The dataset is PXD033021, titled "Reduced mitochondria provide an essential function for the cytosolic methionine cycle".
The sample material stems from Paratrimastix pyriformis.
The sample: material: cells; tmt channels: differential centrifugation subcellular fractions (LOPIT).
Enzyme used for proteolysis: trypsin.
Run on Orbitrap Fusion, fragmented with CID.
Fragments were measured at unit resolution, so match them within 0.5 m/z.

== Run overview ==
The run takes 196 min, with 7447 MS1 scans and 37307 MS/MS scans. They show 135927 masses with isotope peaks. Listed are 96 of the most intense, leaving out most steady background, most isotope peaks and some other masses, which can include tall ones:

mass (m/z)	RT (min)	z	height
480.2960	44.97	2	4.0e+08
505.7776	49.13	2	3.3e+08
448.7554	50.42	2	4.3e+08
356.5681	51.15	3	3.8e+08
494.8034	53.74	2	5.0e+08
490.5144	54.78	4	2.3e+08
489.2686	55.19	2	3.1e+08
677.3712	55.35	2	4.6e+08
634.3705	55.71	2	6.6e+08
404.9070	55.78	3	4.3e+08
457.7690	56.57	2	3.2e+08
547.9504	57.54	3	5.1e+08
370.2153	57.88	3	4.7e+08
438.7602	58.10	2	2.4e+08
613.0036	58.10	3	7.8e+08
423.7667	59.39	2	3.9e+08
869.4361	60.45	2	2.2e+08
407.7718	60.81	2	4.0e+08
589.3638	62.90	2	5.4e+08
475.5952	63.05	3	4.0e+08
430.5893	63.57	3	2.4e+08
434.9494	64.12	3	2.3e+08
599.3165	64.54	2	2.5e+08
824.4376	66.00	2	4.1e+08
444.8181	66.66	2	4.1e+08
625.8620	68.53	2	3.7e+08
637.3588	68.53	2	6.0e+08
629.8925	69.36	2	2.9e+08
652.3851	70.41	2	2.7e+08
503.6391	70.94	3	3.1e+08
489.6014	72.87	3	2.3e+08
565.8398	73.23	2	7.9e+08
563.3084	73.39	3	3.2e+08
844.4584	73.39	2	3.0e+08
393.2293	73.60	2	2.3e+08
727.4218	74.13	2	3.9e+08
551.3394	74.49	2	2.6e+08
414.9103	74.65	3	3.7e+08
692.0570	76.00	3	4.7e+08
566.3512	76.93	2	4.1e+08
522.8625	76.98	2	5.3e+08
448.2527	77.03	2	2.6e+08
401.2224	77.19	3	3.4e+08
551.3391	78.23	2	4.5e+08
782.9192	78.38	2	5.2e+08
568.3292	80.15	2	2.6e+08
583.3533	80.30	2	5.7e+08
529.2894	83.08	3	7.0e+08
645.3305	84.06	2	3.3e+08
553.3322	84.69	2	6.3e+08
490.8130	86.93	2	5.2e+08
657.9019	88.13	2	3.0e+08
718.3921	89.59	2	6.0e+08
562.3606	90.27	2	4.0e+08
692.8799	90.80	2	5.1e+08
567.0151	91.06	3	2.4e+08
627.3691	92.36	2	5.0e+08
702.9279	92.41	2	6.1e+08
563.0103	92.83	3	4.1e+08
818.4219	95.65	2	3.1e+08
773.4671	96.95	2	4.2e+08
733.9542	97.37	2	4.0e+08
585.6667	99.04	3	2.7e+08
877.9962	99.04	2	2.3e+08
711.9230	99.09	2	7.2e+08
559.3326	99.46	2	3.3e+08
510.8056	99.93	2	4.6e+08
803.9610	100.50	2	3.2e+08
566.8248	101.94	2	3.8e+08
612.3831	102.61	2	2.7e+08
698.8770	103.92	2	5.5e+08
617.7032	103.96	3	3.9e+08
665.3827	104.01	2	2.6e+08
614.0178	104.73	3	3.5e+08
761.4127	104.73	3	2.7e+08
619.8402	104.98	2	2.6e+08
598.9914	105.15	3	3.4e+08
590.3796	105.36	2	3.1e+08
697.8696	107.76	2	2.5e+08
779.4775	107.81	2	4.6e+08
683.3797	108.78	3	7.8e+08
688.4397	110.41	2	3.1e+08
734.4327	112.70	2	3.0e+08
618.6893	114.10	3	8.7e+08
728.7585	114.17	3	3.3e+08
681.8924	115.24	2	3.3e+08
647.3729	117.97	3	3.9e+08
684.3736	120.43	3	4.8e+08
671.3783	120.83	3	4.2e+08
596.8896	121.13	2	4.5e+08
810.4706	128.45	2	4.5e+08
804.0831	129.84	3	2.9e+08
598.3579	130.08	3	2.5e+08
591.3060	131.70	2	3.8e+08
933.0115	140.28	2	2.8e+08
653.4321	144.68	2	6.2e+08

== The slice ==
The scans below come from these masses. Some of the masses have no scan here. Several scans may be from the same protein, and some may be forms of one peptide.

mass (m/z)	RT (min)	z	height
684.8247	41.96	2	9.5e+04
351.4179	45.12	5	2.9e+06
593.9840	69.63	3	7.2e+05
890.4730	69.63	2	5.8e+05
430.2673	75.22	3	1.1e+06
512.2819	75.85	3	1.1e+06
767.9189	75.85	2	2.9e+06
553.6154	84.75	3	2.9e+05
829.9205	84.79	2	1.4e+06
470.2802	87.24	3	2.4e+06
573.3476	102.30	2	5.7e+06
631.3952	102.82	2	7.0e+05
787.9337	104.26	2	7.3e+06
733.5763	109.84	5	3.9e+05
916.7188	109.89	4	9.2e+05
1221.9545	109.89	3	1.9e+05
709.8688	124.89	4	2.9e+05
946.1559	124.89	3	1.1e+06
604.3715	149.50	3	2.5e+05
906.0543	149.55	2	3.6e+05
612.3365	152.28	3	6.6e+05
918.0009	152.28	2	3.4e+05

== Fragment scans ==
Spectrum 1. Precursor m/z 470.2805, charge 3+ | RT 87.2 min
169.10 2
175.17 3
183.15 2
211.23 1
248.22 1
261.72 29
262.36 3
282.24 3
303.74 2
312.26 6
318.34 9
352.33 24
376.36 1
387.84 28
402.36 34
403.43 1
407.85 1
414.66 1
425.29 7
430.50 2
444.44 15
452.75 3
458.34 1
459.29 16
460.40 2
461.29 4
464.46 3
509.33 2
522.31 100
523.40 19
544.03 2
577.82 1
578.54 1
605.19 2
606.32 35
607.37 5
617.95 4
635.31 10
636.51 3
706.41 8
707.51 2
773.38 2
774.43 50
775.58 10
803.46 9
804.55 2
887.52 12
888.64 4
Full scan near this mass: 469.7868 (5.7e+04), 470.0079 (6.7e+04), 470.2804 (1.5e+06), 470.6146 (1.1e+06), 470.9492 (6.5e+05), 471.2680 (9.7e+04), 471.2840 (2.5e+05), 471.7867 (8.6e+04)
Interpretation: (+229.16)-TQFPALPLHR, 99%
Peak labels:
y1 +R: 175.17
y2 +H: 312.26
y3 +L: 425.29
y4 +P: 522.31
y4(2+): 261.72
y5 +L: 635.31
y5(2+): 318.34
y6 +A: 706.41
y7 +P: 803.46
y7(2+): 402.36
b2 +(+229.16)-TQ: 459.29
b3 +F: 606.32
b4(2+) +P: 352.33
b5 +A: 774.43
b5(2+): 387.84
b6 +L: 887.52
b6(2+): 444.44
b9(2+) +PLH: 617.95
parent-H2O(3+): 464.46
b2 isotope: 460.40
y4 isotope: 523.40
b3 isotope: 607.37
y6 isotope: 707.51
b5 isotope: 775.58
y7 isotope: 804.55
b6 isotope: 888.64

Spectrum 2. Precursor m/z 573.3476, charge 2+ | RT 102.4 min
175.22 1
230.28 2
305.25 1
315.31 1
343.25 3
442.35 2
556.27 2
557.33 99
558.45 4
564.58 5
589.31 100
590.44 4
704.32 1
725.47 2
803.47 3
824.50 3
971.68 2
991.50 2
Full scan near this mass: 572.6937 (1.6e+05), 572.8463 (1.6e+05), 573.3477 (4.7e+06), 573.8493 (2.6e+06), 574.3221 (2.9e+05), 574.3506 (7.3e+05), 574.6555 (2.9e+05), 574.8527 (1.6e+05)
Interpretation: (+229.16)-IVDPAVFR, 99%
Peak labels:
y1 +R: 175.22
y5: 589.31
y7 +VD: 803.47
b1 +(+229.16)-I: 343.25
b2 +V: 442.35
b3 +D: 557.33
b5 +PA: 725.47
b6 +V: 824.50
b7 +F: 971.68
a1: 315.31
parent-H2O(2+): 564.58
b3 isotope: 558.45
y5 isotope: 590.44

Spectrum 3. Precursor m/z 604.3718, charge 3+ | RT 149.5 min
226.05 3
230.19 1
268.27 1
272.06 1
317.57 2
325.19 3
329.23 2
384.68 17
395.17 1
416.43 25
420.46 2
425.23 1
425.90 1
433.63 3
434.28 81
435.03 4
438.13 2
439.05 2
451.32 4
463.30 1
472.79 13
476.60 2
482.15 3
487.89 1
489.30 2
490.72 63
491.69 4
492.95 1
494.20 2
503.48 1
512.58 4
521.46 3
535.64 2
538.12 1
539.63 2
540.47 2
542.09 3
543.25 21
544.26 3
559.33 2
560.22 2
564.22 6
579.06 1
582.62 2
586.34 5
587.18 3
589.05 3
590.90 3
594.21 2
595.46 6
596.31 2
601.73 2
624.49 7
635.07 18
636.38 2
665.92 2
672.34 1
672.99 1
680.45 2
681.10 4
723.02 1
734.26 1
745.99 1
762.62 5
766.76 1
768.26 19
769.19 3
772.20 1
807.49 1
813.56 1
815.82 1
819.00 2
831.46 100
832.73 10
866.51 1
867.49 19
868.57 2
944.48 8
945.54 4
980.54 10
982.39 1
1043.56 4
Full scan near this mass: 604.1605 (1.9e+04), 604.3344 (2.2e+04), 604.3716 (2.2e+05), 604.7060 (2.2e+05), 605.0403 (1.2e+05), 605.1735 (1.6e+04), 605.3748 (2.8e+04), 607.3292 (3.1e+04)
Interpretation: (+229.16)-EAIPQVLPVALYLR, 99%
Peak labels:
y3 +YLR: 451.32
y3(2+): 226.05
y4 +L: 564.22
y7 +PVA: 831.46
y7(2+): 416.43
y8 +L: 944.48
y8(2+): 472.79
y9 +V: 1043.56
y10(2+) +Q: 586.34
y11(2+) +P: 635.07
b3 +(+229.16)-EAI: 543.25
b5 +PQ: 768.26
b5(2+): 384.68
b6 +V: 867.49
b6(2+): 434.28
b7 +L: 980.54
b7(2+): 490.72
b10(2+) +PVA: 624.49
b13(2+) +LYL: 819.00
b3 isotope: 544.26
b5 isotope: 769.19
b6 isotope: 868.57
y8 isotope: 945.54

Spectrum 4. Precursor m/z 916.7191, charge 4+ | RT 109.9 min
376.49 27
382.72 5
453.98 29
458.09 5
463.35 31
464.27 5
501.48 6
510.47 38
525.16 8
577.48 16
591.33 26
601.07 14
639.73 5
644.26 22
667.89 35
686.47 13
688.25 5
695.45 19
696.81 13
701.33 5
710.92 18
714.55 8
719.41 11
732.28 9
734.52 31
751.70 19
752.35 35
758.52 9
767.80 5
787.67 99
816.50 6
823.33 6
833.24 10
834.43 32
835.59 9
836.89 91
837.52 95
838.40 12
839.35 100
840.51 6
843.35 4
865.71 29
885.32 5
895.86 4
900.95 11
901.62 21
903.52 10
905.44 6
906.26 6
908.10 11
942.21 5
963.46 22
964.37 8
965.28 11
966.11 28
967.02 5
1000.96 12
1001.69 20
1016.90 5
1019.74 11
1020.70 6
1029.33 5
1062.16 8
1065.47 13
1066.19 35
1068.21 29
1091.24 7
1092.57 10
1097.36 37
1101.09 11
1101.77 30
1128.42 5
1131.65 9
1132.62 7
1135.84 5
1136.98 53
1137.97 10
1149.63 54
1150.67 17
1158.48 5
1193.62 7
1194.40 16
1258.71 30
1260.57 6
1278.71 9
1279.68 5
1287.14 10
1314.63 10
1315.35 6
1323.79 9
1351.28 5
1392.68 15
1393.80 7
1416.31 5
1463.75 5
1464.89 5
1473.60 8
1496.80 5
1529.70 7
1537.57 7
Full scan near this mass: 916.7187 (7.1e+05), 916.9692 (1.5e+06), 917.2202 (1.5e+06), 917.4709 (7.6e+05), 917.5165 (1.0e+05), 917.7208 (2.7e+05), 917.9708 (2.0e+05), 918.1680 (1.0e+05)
Interpretation: (+229.16)-VLQGHAALPDSALAVGAEAEAANEGEEDQQSK(+229.16), 99%
Peak labels:
y2 +SK(+229.16): 463.35
y3 +Q: 591.33
y4 +Q: 719.41
y5 +D: 834.43
y6 +E: 963.46
y7 +E: 1092.57
y8 +G: 1149.63
y9 +E: 1278.71
y10 +N: 1392.68
y10(2+): 696.81
y11 +A: 1463.75
b5(2+): 382.72
b7(2+) +AA: 453.98
b8 +L: 1019.74
b8(2+): 510.47
b12(2+): 695.45
b13(2+) +L: 752.35
b14(2+) +A: 787.67
b15(2+) +V: 836.89
b16(2+) +G: 865.71
b17(2+) +A: 900.95
b19(2+) +EA: 1000.96
b20(2+) +E: 1065.47
b21(2+) +A: 1101.09
b22(2+) +A: 1136.98
b23(2+) +N: 1193.62
b25(2+) +EG: 1287.14
b26(2+) +E: 1351.28
b28(2+) +ED: 1473.60
y5-H2O: 816.50
y8-H2O: 1131.65
y9-H2O: 1260.57
y2 isotope: 464.27
y6 isotope: 964.37
b8 isotope: 1020.70
y8 isotope: 1150.67
y9 isotope: 1279.68
y10 isotope: 1393.80
y11 isotope: 1464.89

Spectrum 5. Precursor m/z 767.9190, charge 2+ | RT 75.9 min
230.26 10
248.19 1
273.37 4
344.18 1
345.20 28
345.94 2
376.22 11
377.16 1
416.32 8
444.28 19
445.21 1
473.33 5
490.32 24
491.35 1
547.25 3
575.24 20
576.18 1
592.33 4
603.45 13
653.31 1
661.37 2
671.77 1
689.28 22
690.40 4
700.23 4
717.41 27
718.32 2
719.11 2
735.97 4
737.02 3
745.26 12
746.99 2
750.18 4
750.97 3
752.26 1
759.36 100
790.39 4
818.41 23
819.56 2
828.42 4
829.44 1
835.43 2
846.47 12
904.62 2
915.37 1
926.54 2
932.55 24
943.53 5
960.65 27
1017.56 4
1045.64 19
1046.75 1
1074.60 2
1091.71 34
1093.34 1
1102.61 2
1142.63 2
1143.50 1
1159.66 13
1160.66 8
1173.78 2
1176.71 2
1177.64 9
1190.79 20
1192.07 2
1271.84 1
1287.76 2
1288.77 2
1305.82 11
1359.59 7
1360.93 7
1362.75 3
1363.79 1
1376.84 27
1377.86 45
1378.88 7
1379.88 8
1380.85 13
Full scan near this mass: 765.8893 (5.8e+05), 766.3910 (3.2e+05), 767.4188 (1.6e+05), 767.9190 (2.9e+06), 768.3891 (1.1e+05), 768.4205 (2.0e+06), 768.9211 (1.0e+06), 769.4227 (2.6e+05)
Interpretation: (+229.16)-DVMNENINK(+229.16), 99%
Peak labels:
y1 +K(+229.16): 376.22
y2 +N: 490.32
y3 +I: 603.45
y4 +N: 717.41
y5 +E: 846.47
y6 +N: 960.65
y7 +M: 1091.71
y8 +V: 1190.79
b1 +(+229.16)-D: 345.20
b2 +V: 444.28
b3 +M: 575.24
b4 +N: 689.28
b5 +E: 818.41
b6 +N: 932.55
b7 +I: 1045.64
b8 +N: 1159.66
y2-NH3: 473.33
y5-H2O: 828.42
y6-NH3: 943.53
a2: 416.32
a3: 547.25
a4: 661.37
a5: 790.39
a7: 1017.56
parent-H2O(2+): 759.36
y1 isotope: 377.16
b2 isotope: 445.21
y2 isotope: 491.35
b3 isotope: 576.18
b4 isotope: 690.40
y4 isotope: 718.32
b5 isotope: 819.56
b7 isotope: 1046.75
b8 isotope: 1160.66

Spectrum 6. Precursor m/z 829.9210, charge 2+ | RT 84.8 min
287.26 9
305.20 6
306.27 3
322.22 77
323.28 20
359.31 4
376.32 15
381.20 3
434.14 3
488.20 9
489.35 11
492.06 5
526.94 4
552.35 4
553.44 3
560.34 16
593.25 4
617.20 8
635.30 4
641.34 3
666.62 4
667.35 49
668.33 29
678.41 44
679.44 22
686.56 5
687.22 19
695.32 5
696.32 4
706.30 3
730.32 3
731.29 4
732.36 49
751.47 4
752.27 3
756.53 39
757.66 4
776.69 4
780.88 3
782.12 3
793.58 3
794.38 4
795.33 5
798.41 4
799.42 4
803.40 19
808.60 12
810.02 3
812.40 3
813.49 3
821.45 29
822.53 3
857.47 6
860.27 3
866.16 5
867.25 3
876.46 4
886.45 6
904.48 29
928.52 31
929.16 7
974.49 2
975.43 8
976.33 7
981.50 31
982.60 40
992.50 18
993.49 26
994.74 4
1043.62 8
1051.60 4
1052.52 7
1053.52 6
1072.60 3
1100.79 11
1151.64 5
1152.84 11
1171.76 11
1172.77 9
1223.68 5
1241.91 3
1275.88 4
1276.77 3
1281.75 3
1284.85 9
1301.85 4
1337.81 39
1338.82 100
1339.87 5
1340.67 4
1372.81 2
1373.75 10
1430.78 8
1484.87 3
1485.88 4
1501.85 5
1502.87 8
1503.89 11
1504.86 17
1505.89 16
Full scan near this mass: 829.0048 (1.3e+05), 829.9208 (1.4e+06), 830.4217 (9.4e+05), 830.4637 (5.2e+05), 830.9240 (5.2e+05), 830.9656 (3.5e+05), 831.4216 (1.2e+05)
Interpretation: (+229.16)-GPPADQADAVADFR, 99%
Peak labels:
y2 +FR: 322.22
y6: 678.41
y9 +QAD: 992.50
y13: 1372.81
b1 +(+229.16)-G: 287.26
b4 +PPA: 552.35
b5 +D: 667.35
b8 +QAD: 981.50
b9 +A: 1052.52
b10 +V: 1151.64
b12 +AD: 1337.81
b13 +F: 1484.87
y2-NH3: 305.20
y9-H2O: 974.49
y9-NH3: 975.43
y6 isotope: 679.44

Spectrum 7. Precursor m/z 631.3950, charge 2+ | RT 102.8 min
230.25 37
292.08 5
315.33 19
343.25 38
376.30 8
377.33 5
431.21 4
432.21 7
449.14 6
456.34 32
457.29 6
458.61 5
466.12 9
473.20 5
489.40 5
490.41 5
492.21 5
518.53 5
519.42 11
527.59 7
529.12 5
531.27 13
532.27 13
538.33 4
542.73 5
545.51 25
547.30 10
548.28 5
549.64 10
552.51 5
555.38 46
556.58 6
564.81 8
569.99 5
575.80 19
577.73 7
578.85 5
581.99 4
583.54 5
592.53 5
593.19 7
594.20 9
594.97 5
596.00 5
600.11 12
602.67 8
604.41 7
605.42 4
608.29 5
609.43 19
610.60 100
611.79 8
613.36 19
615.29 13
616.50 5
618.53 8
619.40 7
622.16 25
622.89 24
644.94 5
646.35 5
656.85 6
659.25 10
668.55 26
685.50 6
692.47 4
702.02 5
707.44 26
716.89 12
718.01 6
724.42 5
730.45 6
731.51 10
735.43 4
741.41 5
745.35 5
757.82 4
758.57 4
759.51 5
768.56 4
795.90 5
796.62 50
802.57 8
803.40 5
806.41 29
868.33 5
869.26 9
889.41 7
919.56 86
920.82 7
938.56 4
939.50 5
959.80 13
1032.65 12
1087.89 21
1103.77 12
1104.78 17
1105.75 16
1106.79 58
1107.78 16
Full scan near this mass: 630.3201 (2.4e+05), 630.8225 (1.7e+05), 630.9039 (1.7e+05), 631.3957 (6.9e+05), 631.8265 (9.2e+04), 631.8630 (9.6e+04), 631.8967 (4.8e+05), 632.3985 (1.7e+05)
Interpretation: (+229.16)-ILVLQYQR, 98%
Peak labels:
y3 +YQR: 466.12
y4 +Q: 594.20
y5 +L: 707.44
y6 +V: 806.41
y7 +L: 919.56
b1 +(+229.16)-I: 343.25
b2 +L: 456.34
b3 +V: 555.38
b4 +L: 668.55
b5 +Q: 796.62
a1: 315.33
a5: 768.56
b2 isotope: 457.29
b3 isotope: 556.58

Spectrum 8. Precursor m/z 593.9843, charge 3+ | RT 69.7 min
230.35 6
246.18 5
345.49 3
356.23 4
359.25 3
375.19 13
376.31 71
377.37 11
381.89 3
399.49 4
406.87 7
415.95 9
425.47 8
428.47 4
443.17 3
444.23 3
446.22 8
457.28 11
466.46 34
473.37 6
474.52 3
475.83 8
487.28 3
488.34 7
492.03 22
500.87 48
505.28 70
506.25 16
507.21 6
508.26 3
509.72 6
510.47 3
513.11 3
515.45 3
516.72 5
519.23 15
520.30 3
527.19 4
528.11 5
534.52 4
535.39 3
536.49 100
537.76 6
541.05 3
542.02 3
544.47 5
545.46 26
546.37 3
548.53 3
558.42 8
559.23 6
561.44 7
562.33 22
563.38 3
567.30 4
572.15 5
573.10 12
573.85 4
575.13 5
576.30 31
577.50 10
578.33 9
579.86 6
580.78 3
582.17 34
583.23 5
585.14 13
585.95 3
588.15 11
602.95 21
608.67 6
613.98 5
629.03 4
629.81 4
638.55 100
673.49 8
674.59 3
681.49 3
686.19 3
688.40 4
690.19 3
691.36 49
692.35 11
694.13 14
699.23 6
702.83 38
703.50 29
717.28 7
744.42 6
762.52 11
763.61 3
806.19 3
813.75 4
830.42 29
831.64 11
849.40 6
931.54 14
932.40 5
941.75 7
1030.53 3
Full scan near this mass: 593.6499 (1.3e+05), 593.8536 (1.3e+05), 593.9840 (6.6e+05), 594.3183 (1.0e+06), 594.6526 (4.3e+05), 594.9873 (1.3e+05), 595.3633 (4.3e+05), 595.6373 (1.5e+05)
Interpretation: (+229.16)-SSDPTLTSADAEK(+229.16), 99%
Peak labels:
y1 +K(+229.16): 376.31
y2 +E: 505.28
y3 +A: 576.30
y4 +D: 691.36
y5 +A: 762.52
y6 +S: 849.40
y6(2+): 425.47
b3 +(+229.16)-SSD: 519.23
b5 +PT: 717.28
b6 +L: 830.42
b6(2+): 415.95
b7 +T: 931.54
b7(2+): 466.46
b9(2+) +SA: 545.46
b10(2+) +D: 602.95
b11(2+) +A: 638.55
b12(2+) +E: 702.83
y2-H2O: 487.28
y5-H2O: 744.42
b7-H2O(2+): 457.28
b8-H2O(2+): 500.87
b9-H2O(2+): 536.49
parent-H2O(3+): 588.15
y1 isotope: 377.37
y2 isotope: 506.25
b3 isotope: 520.30
y3 isotope: 577.50
y4 isotope: 692.35
y5 isotope: 763.61
b7 isotope: 932.40

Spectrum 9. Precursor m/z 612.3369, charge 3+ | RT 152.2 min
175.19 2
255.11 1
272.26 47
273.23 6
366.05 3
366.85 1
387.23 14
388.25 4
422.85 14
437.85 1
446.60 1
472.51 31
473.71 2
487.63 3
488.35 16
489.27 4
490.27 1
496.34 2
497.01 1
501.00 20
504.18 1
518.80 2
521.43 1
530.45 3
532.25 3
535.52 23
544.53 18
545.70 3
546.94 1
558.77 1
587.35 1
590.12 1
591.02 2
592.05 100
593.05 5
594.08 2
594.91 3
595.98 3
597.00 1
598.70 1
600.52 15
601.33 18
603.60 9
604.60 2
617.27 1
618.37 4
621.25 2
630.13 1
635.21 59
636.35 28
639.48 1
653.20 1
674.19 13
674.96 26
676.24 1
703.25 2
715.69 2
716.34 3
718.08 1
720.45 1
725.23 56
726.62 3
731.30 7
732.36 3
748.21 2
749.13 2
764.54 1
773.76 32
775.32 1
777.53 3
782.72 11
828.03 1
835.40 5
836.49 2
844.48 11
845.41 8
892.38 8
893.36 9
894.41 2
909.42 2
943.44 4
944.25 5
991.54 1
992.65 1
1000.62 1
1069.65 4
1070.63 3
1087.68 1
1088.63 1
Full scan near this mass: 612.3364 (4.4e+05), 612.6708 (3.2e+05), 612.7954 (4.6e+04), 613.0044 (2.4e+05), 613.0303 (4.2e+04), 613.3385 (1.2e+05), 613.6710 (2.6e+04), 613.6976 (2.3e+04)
Interpretation: (+229.16)-C(+57.02)VELLVGSLFTDPR, 99%
Peak labels:
y2 +PR: 272.26
y3 +D: 387.23
y4 +T: 488.35
y5 +F: 635.21
y6 +L: 748.21
y7 +S: 835.40
y8 +G: 892.38
y9(2+) +V: 496.34
b5: 844.48
b5(2+): 422.85
b6 +V: 943.44
b6(2+): 472.51
b7(2+) +G: 501.00
b8(2+) +S: 544.53
b11(2+) +LFT: 725.23
b12(2+) +D: 782.72
b8-H2O: 1069.65
b8-H2O(2+): 535.52
b9-H2O(2+): 592.05
b12-H2O(2+): 773.76
y12(2+) or b10(2+): 674.19
y3 isotope: 388.25
y5 isotope: 636.35
y7 isotope: 836.49
b8-H2O isotope: 1070.63

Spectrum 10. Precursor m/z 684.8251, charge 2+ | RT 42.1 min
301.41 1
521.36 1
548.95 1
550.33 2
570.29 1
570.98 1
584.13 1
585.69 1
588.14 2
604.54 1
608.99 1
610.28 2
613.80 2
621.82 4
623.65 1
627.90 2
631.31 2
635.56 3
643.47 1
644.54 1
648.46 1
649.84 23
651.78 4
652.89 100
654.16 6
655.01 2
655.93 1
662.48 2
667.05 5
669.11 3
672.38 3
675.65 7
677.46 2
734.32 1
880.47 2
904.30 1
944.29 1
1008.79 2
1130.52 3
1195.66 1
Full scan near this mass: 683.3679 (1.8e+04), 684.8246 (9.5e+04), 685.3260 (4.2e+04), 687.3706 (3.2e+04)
Interpretation: (+229.16)-YQNPM(+15.99)EADR, 90%
Peak labels:
b3 +(+229.16)-YQN: 635.56

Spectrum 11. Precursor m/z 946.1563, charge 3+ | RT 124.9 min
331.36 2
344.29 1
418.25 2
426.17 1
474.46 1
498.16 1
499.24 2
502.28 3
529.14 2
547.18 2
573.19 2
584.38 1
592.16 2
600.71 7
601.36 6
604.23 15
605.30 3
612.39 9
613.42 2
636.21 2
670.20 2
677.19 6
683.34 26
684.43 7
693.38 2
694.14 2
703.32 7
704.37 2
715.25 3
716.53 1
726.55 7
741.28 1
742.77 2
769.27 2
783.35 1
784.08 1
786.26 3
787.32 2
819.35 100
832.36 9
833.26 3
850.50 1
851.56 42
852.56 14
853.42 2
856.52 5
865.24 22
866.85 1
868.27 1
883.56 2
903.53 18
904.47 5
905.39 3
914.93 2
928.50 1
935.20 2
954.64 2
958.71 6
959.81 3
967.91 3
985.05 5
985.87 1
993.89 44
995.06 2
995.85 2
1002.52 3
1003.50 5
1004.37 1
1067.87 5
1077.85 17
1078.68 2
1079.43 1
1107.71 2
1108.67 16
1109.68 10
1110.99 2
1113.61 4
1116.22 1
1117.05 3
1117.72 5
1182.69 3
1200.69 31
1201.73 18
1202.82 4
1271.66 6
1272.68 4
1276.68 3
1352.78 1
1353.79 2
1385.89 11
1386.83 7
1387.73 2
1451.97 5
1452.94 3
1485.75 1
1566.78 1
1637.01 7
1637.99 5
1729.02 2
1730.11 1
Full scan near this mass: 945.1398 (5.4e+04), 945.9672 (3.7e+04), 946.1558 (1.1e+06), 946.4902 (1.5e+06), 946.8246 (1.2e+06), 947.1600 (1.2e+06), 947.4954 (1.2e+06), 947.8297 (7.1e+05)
Interpretation: (+229.16)-TPALAPAPC(+57.02)PFVNAPTVAEVGEENR, 99%
Peak labels:
y4: 547.18
y5 +G: 604.23
y6 +V: 703.32
y7 +E: 832.36
y8 +A: 903.53
y9 +V: 1002.52
y11 +PT: 1200.69
y12 +A: 1271.66
y13 +N: 1385.89
y16 +PFV: 1729.02
y16(2+): 865.24
y18(2+) +PC(+57.02): 993.89
y20(2+) +PA: 1077.85
b4: 612.39
b5 +A: 683.34
b7 +PA: 851.56
b9 +PC(+57.02): 1108.67
b12 +PFV: 1451.97
b12(2+): 726.55
b14 +NA: 1637.01
b14(2+): 819.35
b19(2+): 1067.87
b20(2+) +V: 1117.05
y11-H2O: 1182.69
b17-H2O(2+): 958.71
y5 isotope: 605.30
b4 isotope: 613.42
b5 isotope: 684.43
y6 isotope: 704.37
y7 isotope: 833.26
b7 isotope: 852.56
y8 isotope: 904.47
b9 isotope: 1109.68
y11 isotope: 1201.73
y12 isotope: 1272.68
y13 isotope: 1386.83
b12 isotope: 1452.94
b14 isotope: 1637.99
y16 isotope: 1730.11

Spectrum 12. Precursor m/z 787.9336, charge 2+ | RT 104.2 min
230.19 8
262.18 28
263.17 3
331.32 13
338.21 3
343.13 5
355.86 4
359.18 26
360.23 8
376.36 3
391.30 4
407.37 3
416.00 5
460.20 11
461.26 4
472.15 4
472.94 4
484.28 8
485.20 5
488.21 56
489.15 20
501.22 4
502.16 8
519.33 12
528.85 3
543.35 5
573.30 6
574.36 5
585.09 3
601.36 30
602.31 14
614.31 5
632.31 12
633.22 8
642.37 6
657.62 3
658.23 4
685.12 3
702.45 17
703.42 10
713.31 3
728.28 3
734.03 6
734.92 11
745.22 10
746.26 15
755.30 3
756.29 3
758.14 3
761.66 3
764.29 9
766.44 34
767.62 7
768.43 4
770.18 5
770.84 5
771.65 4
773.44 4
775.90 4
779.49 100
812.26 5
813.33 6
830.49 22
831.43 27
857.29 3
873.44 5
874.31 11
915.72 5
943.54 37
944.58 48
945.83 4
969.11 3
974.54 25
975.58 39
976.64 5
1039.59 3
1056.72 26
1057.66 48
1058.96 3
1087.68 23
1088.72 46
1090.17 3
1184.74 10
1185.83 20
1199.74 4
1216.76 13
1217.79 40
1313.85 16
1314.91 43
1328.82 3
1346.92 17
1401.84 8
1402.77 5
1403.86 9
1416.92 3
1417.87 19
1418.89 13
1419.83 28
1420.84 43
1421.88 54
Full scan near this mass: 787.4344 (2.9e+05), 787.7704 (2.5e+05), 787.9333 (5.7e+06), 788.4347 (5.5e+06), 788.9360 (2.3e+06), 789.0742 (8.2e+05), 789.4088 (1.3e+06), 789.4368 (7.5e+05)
Interpretation: (+229.16)-EEITQLIQESR, 99%
Peak labels:
y2 +SR: 262.18
y3 +E: 391.30
y4 +Q: 519.33
y5 +I: 632.31
y7 +QL: 873.44
y8 +T: 974.54
y9 +I: 1087.68
y10 +E: 1216.76
b1 +(+229.16)-E: 359.18
b2 +E: 488.21
b3 +I: 601.36
b4 +T: 702.45
b5 +Q: 830.49
b6 +L: 943.54
b7 +I: 1056.72
b8 +Q: 1184.74
b9 +E: 1313.85
y4-H2O: 501.22
y4-NH3: 502.16
y5-H2O: 614.31
y10-NH3: 1199.74
b7-NH3: 1039.59
a1: 331.32
a2: 460.20
a3: 573.30
b1 isotope: 360.23
b2 isotope: 489.15
b3 isotope: 602.31
b4 isotope: 703.42

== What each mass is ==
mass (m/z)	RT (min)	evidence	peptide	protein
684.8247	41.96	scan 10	(+229.16)-YQNPM(+15.99)EADR	Snare protein YKT6 (A0ABQ8UMY1)
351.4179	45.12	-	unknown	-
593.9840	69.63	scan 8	(+229.16)-SSDPTLTSADAEK(+229.16)	Exocyst complex component Sec6 (A0ABQ8UBJ6)
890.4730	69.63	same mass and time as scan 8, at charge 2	(+229.16)-SSDPTLTSADAEK(+229.16)	Exocyst complex component Sec6 (A0ABQ8UBJ6)
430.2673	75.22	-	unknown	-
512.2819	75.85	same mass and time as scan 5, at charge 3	(+229.16)-DVMNENINK(+229.16)	Snare protein YKT6 (A0ABQ8UMY1)
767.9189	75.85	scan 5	(+229.16)-DVMNENINK(+229.16)	Snare protein YKT6 (A0ABQ8UMY1)
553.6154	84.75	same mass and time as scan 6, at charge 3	(+229.16)-GPPADQADAVADFR	Nucleolar RNA-associated family protein (A0ABQ8U1U5)
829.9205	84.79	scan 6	(+229.16)-GPPADQADAVADFR	Nucleolar RNA-associated family protein (A0ABQ8U1U5)
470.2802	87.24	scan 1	(+229.16)-TQFPALPLHR	Uncharacterized protein (A0ABQ8UHR1)
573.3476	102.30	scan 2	(+229.16)-IVDPAVFR	Nucleolar RNA-associated family protein (A0ABQ8U1U5)
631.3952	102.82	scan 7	(+229.16)-ILVLQYQR	Exocyst complex component Sec6 (A0ABQ8UBJ6)
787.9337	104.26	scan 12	(+229.16)-EEITQLIQESR	Nucleolar RNA-associated family protein (A0ABQ8U1U5)
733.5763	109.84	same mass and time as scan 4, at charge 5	(+229.16)-VLQGHAALPDSALAVGAEAEAANEGEEDQQSK(+229.16)	Nucleolar RNA-associated family protein (A0ABQ8U1U5)
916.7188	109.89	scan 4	(+229.16)-VLQGHAALPDSALAVGAEAEAANEGEEDQQSK(+229.16)	Nucleolar RNA-associated family protein (A0ABQ8U1U5)
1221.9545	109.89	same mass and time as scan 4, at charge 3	(+229.16)-VLQGHAALPDSALAVGAEAEAANEGEEDQQSK(+229.16)	Nucleolar RNA-associated family protein (A0ABQ8U1U5)
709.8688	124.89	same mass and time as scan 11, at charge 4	(+229.16)-TPALAPAPC(+57.02)PFVNAPTVAEVGEENR	Nucleolar RNA-associated family protein (A0ABQ8U1U5)
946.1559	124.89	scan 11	(+229.16)-TPALAPAPC(+57.02)PFVNAPTVAEVGEENR	Nucleolar RNA-associated family protein (A0ABQ8U1U5)
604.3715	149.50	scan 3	(+229.16)-EAIPQVLPVALYLR	Uncharacterized protein (A0ABQ8UHR1)
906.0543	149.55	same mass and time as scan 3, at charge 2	(+229.16)-EAIPQVLPVALYLR	Uncharacterized protein (A0ABQ8UHR1)
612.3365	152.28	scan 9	(+229.16)-C(+57.02)VELLVGSLFTDPR	Nucleolar RNA-associated family protein (A0ABQ8U1U5)
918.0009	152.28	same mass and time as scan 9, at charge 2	(+229.16)-C(+57.02)VELLVGSLFTDPR	Nucleolar RNA-associated family protein (A0ABQ8U1U5)

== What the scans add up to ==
- Scans 1 and 3: 2 peptides of Uncharacterized protein (PAPYR_5278, A0ABQ8UHR1). These scans cover residues 143-152 and 514-527 of its 634 residues.
- Scans 2, 4, 6, 9, 11 and 12: 6 peptides of Nucleolar RNA-associated family protein (PAPYR_12486, A0ABQ8U1U5). These scans cover residues 6-16, 748-761, 827-851, 1024-1055, 1117-1130 and 1249-1256 of its 1499 residues.
- Scans 5 and 10: 2 peptides of Snare protein YKT6 (PAPYR_4661, A0ABQ8UMY1). These scans cover residues 141-149 and 162-170 of its 209 residues.
- Scans 7 and 8: 2 peptides of Exocyst complex component Sec6 (PAPYR_9640, A0ABQ8UBJ6). These scans cover residues 690-697 and 700-712 of its 804 residues.